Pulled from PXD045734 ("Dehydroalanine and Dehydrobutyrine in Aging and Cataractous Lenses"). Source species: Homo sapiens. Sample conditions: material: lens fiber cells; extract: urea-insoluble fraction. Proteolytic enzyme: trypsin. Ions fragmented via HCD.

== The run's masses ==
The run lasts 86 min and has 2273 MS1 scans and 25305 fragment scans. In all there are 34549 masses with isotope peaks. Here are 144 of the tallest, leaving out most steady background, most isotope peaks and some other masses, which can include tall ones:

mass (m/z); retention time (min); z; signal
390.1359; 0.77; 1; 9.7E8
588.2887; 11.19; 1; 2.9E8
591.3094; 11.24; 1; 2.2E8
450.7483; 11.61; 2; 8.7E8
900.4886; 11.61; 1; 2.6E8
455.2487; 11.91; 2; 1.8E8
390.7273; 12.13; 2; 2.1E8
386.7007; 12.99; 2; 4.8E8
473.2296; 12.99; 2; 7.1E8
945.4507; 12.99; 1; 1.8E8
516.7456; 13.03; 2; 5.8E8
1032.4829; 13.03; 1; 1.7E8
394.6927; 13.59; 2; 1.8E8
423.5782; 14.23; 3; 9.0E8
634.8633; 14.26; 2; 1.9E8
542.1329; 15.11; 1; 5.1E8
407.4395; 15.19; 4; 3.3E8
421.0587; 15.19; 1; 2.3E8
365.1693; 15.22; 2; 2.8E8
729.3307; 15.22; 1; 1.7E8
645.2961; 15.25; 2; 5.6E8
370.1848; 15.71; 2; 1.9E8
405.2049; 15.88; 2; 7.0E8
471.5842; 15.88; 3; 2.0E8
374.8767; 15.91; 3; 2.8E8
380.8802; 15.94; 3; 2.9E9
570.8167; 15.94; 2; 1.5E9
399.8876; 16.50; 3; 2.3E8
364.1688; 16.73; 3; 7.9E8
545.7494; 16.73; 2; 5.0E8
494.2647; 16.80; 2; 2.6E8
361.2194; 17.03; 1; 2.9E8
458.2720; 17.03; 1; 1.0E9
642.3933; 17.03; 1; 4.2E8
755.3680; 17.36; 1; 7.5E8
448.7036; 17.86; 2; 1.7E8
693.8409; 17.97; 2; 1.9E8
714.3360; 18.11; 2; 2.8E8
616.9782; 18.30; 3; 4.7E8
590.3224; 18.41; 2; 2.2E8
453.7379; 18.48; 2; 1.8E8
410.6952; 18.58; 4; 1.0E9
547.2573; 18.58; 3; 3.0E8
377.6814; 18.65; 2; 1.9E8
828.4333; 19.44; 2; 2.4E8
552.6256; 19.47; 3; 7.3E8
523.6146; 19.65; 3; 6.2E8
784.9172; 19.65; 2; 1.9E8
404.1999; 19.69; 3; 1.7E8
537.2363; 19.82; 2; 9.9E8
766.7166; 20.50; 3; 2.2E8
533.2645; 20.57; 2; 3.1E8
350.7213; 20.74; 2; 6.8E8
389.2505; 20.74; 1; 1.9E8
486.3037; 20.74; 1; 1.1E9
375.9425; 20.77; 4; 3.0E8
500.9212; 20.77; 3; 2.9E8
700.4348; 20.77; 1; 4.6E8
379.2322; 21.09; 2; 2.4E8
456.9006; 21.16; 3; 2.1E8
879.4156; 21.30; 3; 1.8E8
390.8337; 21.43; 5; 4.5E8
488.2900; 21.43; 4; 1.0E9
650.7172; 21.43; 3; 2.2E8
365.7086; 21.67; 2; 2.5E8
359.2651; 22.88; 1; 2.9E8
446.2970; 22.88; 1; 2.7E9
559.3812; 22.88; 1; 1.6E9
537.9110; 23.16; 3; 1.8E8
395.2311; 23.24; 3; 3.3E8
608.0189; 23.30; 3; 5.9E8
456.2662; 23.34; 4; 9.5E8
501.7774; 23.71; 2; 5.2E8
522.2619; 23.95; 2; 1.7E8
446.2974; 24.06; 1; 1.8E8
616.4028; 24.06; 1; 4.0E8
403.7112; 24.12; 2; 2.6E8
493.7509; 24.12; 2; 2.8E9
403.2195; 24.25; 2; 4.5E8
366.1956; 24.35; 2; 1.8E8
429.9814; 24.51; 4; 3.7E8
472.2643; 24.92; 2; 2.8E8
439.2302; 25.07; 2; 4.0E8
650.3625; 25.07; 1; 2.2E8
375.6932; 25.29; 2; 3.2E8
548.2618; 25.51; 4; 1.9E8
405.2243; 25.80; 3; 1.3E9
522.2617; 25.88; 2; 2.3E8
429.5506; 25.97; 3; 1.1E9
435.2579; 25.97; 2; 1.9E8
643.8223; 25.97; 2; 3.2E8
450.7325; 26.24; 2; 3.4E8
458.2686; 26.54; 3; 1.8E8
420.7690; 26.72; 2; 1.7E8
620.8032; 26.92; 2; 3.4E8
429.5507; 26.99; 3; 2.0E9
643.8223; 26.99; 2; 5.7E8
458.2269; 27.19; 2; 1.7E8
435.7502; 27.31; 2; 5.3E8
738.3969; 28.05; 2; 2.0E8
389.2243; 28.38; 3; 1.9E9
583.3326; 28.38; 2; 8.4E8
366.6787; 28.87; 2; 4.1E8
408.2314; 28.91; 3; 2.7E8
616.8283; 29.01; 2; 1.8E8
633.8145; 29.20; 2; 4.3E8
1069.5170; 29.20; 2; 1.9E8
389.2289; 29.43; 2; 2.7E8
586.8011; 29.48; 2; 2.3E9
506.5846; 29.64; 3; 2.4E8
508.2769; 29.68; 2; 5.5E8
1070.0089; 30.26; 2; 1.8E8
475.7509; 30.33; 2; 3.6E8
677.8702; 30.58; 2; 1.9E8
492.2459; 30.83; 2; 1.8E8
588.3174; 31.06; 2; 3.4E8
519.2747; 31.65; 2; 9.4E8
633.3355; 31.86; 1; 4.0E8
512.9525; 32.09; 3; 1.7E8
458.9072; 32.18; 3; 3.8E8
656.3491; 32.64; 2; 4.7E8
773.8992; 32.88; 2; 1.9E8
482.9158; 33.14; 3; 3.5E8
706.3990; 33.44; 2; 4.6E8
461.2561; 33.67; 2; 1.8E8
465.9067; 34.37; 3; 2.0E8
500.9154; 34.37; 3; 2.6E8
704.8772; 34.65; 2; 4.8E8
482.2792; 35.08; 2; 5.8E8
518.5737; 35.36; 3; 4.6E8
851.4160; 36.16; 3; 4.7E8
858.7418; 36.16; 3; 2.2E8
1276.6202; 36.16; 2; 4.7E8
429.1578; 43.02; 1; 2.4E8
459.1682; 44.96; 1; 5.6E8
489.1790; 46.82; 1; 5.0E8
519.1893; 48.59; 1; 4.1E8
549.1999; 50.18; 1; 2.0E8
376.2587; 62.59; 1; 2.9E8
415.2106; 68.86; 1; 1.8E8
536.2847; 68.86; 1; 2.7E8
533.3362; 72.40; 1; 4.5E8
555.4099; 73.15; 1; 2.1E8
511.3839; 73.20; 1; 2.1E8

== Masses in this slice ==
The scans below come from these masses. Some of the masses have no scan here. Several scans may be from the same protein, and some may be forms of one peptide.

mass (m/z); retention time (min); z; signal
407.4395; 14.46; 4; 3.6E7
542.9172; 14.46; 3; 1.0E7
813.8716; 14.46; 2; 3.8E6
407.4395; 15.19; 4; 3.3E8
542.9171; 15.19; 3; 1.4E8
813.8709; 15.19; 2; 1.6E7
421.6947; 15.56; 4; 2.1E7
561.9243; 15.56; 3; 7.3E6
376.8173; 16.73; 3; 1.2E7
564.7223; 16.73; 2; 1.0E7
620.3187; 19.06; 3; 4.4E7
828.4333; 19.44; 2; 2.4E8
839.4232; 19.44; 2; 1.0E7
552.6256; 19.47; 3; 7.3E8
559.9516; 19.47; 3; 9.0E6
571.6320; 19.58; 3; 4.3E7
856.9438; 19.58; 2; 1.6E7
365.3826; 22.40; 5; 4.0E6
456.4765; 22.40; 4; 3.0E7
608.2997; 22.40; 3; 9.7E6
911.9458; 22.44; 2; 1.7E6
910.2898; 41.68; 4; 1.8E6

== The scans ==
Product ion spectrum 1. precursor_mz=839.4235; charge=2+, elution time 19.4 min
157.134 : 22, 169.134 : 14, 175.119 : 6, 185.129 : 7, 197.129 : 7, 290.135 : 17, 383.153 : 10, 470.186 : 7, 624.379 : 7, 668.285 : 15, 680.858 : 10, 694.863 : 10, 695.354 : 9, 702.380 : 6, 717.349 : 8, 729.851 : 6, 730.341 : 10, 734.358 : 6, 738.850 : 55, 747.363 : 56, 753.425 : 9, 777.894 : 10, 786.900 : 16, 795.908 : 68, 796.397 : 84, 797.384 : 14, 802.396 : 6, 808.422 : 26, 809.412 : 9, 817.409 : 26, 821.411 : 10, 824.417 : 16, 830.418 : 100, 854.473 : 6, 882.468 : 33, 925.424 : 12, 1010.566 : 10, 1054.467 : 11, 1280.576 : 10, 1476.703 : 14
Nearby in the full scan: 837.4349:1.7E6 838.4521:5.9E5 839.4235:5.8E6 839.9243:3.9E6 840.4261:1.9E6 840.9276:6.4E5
Call: no confident match

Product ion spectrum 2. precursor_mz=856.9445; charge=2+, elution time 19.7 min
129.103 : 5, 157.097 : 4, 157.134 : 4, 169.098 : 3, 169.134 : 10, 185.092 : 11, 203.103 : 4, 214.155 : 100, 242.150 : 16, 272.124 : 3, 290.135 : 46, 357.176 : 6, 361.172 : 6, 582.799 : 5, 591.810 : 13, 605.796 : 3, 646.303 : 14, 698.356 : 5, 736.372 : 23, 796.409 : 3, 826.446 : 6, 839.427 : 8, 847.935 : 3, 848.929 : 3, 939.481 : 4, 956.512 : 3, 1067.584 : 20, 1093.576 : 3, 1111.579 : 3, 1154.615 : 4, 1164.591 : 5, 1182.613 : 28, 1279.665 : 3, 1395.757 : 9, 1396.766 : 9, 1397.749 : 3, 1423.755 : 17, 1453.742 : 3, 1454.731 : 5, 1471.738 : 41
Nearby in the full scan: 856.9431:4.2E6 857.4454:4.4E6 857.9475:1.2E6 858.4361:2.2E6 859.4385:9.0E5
Call: [Carbamidomethyl]-AIPVSREEKPTSAPSS
ID confidence: 0.35
Peak labels: 290.135 y3 +PSS; 361.172 y4 +A; 646.303 y7 +PTS; 1471.738 y14; 736.372 y14(2+); 242.150 b2 +[Carbamidomethyl]-AI; 939.481 b8; 1067.584 b9 +K; 1423.755 b13; 272.124 y3-18; 214.155 a2; 1395.757 a13; 847.935 parent-18(2+); 157.097 internal PS-28; 169.098 internal AP; 185.092 internal PS; 357.176 internal PTSA; 1396.766 a13+i

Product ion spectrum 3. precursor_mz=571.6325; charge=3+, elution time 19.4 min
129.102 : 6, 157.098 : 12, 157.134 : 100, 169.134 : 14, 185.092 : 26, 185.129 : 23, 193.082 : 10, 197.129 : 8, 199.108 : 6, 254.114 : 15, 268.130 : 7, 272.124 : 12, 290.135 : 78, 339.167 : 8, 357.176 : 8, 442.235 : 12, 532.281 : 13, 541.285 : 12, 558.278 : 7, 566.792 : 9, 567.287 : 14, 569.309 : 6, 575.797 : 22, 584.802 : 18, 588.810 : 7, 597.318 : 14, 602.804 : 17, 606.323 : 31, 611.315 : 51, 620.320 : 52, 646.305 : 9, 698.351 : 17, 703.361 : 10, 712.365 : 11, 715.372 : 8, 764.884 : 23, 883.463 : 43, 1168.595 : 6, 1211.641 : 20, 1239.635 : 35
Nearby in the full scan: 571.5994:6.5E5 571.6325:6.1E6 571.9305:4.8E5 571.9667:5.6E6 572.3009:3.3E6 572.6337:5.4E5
Call: AIPVSREEK[Carbamidomethyl]PTSAPSS
ID confidence: 0.15
Competing matches: AIPVSRE[Carbamidomethyl]EKPTSAPSS (0.10); AIPVSREE[Carbamidomethyl]KPTSAPSS (0.10)
The site of the modification is ambiguous.
Peak labels, taking the likeliest candidate: 193.082 y2 +SS; 290.135 y3 +P; 646.305 y7; 764.884 y14(2+); 185.129 b2 +AI; 272.124 y3-18; 157.134 a2; 357.176 internal PTSA; 569.309 internal PVSRE; 698.351 internal PVSREE

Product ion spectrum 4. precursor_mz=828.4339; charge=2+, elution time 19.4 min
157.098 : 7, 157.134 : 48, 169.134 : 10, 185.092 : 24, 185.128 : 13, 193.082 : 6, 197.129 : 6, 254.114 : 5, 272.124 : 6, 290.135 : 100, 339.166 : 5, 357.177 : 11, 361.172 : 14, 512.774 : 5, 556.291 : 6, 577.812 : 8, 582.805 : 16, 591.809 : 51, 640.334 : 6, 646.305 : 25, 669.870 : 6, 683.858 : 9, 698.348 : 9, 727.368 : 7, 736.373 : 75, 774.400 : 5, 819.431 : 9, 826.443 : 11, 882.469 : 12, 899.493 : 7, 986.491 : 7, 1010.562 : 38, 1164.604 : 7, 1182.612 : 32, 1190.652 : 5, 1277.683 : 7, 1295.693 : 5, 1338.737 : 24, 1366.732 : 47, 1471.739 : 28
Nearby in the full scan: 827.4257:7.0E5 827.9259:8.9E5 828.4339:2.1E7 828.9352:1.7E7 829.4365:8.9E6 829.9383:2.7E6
Call: AIPVSREEKPTSAPSS
ID confidence: 0.90
Peak labels: 193.082 y2 +SS; 290.135 y3 +P; 361.172 y4 +A; 646.305 y7 +PTS; 774.400 y8 +K; 1471.739 y14; 736.373 y14(2+); 185.128 b2 +AI; 882.469 b8; 1010.562 b9 +K; 1295.693 b12 +PTS; 1366.732 b13 +A; 272.124 y3-18; 727.368 y14-18(2+); 1190.652 b11-18; 1277.683 b12-18; 157.134 a2; 1338.737 a13; 819.431 parent-18(2+); 157.098 internal PS-28; 169.134 internal PV-28; 185.092 internal PS; 197.129 internal PV; 357.177 internal PTSA; 698.348 internal PVSREE

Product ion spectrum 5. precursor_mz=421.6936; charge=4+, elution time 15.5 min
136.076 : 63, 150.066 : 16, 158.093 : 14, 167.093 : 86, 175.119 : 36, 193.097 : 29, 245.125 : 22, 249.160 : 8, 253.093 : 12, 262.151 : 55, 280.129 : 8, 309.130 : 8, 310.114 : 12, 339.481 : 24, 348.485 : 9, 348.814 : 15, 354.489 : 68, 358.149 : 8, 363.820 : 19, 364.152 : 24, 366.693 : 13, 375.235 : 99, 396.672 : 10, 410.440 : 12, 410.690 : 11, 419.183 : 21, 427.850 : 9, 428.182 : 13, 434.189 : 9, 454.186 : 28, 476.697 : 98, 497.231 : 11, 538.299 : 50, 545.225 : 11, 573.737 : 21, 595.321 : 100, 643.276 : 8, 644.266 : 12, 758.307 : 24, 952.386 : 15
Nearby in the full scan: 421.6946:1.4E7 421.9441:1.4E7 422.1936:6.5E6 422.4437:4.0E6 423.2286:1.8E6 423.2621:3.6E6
Call: [Carbamidomethyl]-HNERQDDHGYISR
ID confidence: 0.70
Competing matches: H[Carbamidomethyl]NERQDDHGYISR (0.15)
The site of the modification is ambiguous.
Peak labels, taking the likeliest candidate: 175.119 y1 +R; 262.151 y2 +S; 375.235 y3 +I; 538.299 y4 +Y; 595.321 y5 +G; 366.693 y6(2+) +H; 497.231 y12(3+); 309.130 b2 +[Carbamidomethyl]-HN; 419.183 b6(2+); 952.386 b7 +D; 476.697 b7(2+); 545.225 b8(2+) +H; 363.820 b8(3+); 573.737 b9(2+) +G; 158.093 y1-17; 245.125 y2-17; 167.093 a1; 253.093 internal DH; 310.114 internal DHG; 358.149 internal HGY; 136.076 imm(Y); 364.152 b8(3+)+i

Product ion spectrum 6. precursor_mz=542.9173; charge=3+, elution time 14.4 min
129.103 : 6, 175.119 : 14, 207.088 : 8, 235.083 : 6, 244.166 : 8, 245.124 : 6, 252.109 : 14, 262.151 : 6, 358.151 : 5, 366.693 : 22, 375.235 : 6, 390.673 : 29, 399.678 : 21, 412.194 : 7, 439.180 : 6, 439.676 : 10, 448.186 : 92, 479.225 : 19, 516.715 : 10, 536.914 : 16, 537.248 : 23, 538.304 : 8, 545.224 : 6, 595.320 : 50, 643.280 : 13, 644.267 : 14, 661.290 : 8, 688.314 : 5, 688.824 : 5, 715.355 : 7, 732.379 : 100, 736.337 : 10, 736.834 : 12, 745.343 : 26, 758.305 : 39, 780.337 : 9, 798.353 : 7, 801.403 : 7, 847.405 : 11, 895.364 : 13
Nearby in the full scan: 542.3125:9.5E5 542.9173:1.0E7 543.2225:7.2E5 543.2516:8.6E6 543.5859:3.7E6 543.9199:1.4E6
Call: HNERQDDHGYISR
ID confidence: 0.99
Peak labels: 175.119 y1 +R; 262.151 y2 +S; 375.235 y3 +I; 538.304 y4 +Y; 595.320 y5 +G; 732.379 y6 +H; 366.693 y6(2+); 847.405 y7 +D; 745.343 y12(2+); 252.109 b2 +HN; 537.248 b4 +ER; 780.337 b6 +QD; 390.673 b6(2+); 895.364 b7 +D; 448.186 b7(2+); 516.715 b8(2+) +H; 545.224 b9(2+) +G; 245.124 y2-17; 715.355 y6-17; 736.337 y12-18(2+); 736.834 y12-17(2+); 235.083 b2-17; 439.180 b7-18(2+); 439.676 b7-17(2+); 536.914 parent-18(3+); 358.151 internal HGY

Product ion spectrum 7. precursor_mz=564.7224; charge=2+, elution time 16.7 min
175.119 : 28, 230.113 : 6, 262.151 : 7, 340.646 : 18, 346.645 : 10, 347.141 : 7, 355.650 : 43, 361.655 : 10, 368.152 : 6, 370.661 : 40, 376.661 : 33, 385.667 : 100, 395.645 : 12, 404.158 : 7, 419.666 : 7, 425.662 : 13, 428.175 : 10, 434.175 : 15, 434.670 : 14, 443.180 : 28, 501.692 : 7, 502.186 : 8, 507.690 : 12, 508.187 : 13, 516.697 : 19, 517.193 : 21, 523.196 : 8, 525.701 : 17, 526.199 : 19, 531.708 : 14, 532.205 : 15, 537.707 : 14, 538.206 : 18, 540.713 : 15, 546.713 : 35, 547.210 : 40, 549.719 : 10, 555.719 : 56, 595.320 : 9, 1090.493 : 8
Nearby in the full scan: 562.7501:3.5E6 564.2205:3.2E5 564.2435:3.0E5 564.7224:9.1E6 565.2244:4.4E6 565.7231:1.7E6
Relative to scan 6, the neutral mass is about 498.30 Da lighter. Shared peaks include scan 6's y1, y2 and y5.
Call: QDDHGYISR with a calcium ion in place of two protons (+37.947 Da) (unlocalised)
ID confidence: 0.90
Peak labels: 175.119 y1 +R; 262.151 y2 +S; 595.320 y5 +GYI; 443.180 y7(2+) +D[Cation:Ca]H; 434.175 y7-18(2+); 434.670 y7-17(2+); 555.719 parent-18(2+)

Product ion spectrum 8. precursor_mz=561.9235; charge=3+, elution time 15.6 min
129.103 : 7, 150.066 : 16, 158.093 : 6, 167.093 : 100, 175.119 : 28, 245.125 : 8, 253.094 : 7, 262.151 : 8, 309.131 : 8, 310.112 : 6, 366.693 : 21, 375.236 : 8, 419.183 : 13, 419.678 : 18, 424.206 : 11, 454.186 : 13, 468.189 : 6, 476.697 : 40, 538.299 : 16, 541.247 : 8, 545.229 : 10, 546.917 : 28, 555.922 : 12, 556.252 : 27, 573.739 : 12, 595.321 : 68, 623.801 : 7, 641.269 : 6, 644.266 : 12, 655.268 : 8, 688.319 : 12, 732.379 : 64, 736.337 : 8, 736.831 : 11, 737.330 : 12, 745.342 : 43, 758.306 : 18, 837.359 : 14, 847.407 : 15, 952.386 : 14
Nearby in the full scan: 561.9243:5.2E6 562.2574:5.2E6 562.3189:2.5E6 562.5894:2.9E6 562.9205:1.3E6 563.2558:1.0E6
Call: [Carbamidomethyl]-HNERQDDHGYISR
ID confidence: 0.45
Competing matches: H[Carbamidomethyl]NERQDDHGYISR (0.45)
The site of the modification is ambiguous.
Peak labels, taking the likeliest candidate: 175.119 y1 +R; 262.151 y2 +S; 375.236 y3 +I; 538.299 y4 +Y; 595.321 y5 +G; 732.379 y6 +H; 366.693 y6(2+); 847.407 y7 +D; 424.206 y7(2+); 623.801 y10(2+) +RQD; 688.319 y11(2+) +E; 745.342 y12(2+) +N; 309.131 b2 +[Carbamidomethyl]-HN; 837.359 b6; 419.183 b6(2+); 952.386 b7 +D; 476.697 b7(2+); 545.229 b8(2+) +H; 573.739 b9(2+) +G; 655.268 b10(2+) +Y; 158.093 y1-17; 245.125 y2-17; 736.337 y12-18(2+); 736.831 y12-17(2+); 468.189 b7-17(2+); 167.093 a1; 555.922 parent-18(3+); 556.252 parent-17(3+); 253.094 internal DH; 310.112 internal DHG; 737.330 y12-17(2+)+i

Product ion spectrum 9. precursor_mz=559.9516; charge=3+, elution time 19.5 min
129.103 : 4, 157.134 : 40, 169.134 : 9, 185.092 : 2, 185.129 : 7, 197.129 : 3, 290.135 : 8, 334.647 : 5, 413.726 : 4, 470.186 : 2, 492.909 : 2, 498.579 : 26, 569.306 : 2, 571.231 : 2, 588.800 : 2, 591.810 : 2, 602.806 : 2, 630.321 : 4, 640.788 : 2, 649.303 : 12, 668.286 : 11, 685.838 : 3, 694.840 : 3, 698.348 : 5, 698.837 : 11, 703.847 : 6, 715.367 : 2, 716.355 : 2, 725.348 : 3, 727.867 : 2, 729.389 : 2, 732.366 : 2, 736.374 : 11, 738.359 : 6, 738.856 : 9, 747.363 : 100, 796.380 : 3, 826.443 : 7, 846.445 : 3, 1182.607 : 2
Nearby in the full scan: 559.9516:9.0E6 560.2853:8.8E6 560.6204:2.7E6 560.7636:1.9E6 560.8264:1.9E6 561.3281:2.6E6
Call: unknown

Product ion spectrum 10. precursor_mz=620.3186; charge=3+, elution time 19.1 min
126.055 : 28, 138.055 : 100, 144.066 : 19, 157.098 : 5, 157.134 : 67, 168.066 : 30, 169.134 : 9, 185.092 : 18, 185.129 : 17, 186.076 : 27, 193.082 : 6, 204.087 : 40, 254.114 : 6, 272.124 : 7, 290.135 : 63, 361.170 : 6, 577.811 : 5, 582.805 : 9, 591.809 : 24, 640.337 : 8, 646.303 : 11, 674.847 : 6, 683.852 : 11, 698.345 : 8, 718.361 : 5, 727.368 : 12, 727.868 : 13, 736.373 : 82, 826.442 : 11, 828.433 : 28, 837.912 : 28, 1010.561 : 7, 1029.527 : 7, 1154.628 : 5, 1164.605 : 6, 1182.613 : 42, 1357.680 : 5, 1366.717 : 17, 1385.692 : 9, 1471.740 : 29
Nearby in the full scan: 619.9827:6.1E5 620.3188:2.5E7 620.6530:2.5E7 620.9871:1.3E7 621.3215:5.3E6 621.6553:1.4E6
Call: unassigned

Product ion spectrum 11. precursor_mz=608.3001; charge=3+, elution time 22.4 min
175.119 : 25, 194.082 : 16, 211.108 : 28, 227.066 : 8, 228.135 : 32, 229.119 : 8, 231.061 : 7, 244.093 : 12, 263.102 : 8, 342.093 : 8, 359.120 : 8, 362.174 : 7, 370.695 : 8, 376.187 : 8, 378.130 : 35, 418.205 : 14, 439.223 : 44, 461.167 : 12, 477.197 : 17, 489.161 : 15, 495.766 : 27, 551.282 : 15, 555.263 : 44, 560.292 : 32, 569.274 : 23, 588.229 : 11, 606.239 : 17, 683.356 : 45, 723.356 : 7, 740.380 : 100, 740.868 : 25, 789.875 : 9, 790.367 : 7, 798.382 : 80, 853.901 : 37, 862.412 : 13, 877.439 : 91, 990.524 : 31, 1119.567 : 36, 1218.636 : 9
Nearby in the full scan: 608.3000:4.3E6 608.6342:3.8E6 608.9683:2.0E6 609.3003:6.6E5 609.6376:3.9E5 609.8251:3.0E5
Call: VQDDFVEIHGKHNER
ID confidence: 0.99
Peak labels: 175.119 y1 +R; 418.205 y3 +NE; 555.263 y4 +H; 683.356 y5 +K; 740.380 y6 +G; 370.695 y6(2+); 877.439 y7 +H; 439.223 y7(2+); 990.524 y8 +I; 495.766 y8(2+); 1119.567 y9 +E; 560.292 y9(2+); 1218.636 y10 +V; 740.868 y12(2+) +DF; 798.382 y13(2+) +D; 862.412 y14(2+) +Q; 228.135 b2 +VQ; 723.356 y6-17; 551.282 y9-18(2+); 789.875 y13-17(2+); 853.901 y14-17(2+); 211.108 b2-17; 588.229 b5-17; 229.119 internal VE; 231.061 internal DD; 244.093 internal QD; 263.102 internal DF; 359.120 internal QDD; 362.174 internal DFV; 376.187 internal FVE; 378.130 internal DDF; 477.197 internal DDFV

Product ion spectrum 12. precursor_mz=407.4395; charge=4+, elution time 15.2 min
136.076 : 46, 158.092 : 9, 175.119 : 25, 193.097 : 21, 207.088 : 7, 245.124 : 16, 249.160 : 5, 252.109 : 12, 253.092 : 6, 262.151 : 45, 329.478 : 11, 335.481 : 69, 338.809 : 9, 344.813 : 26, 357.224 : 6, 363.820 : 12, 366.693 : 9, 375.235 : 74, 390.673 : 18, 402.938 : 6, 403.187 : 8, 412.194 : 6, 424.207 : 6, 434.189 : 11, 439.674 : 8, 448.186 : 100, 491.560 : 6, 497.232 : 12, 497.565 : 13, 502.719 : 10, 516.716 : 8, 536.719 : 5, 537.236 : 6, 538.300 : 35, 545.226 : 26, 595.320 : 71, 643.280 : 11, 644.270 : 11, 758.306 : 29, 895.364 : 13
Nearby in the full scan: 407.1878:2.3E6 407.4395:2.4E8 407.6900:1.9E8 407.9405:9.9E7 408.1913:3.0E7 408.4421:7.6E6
The same neutral mass as scan 6, at another charge. The peaks in common include scan 6's b8(2+), b9(2+), y1, y2, y3, y4, y5 and y6(2+).
Call: HNERQDDHGYISR
ID confidence: 0.99
Peak labels: 175.119 y1 +R; 262.151 y2 +S; 375.235 y3 +I; 538.300 y4 +Y; 595.320 y5 +G; 366.693 y6(2+) +H; 424.207 y7(2+) +D; 497.232 y12(3+); 252.109 b2 +HN; 390.673 b6(2+); 895.364 b7 +D; 448.186 b7(2+); 516.716 b8(2+) +H; 344.813 b8(3+); 545.226 b9(2+) +G; 363.820 b9(3+); 158.092 y1-17; 245.124 y2-17; 357.224 y3-18; 537.236 y9-17(2+); 439.674 b7-17(2+); 402.938 parent-18(4+); 403.187 parent-17(4+); 253.092 internal DH; 136.076 imm(Y); 497.565 y12(3+)+i

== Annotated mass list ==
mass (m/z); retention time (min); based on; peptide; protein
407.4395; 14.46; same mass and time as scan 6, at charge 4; HNERQDDHGYISR; CRYAA
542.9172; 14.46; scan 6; HNERQDDHGYISR; CRYAA
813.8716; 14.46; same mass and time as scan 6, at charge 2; HNERQDDHGYISR; CRYAA
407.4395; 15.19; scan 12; HNERQDDHGYISR; CRYAA
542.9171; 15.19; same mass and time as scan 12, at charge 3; HNERQDDHGYISR; CRYAA
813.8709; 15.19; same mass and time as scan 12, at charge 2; HNERQDDHGYISR; CRYAA
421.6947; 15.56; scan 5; [Carbamidomethyl]-HNERQDDHGYISR (site uncertain); CRYAA
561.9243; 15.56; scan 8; [Carbamidomethyl]-HNERQDDHGYISR (site uncertain); CRYAA
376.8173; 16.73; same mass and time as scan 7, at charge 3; QDDHGYISR with a calcium ion in place of two protons (+37.947 Da) (unlocalised); CRYAA
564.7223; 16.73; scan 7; QDDHGYISR with a calcium ion in place of two protons (+37.947 Da); the site is not settled; CRYAA
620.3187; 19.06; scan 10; unknown; -
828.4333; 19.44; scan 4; AIPVSREEKPTSAPSS; CRYAA
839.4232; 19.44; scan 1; unknown; -
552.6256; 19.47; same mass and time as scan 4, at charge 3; AIPVSREEKPTSAPSS; CRYAA
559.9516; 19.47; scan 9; unknown; -
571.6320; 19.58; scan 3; AIPVSREEK[Carbamidomethyl]PTSAPSS (only a guess); CRYAA, if the peptide is right
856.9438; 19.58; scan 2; [Carbamidomethyl]-AIPVSREEKPTSAPSS (only a guess); CRYAA, if the peptide is right
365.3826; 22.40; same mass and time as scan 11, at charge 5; VQDDFVEIHGKHNER; CRYAA
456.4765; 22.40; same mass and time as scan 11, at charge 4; VQDDFVEIHGKHNER; CRYAA
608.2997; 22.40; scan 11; VQDDFVEIHGKHNER; CRYAA
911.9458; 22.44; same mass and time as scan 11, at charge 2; VQDDFVEIHGKHNER; CRYAA
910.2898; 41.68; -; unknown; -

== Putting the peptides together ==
- Scans 4, 5, 6, 7, 8, 11 and 12: 4 peptides of Alpha-crystallin A chain (CRYAA, P02489). These scans cover residues 89-112 and 158-173 of its 173 residues. Scans 2 and 3 may belong here too.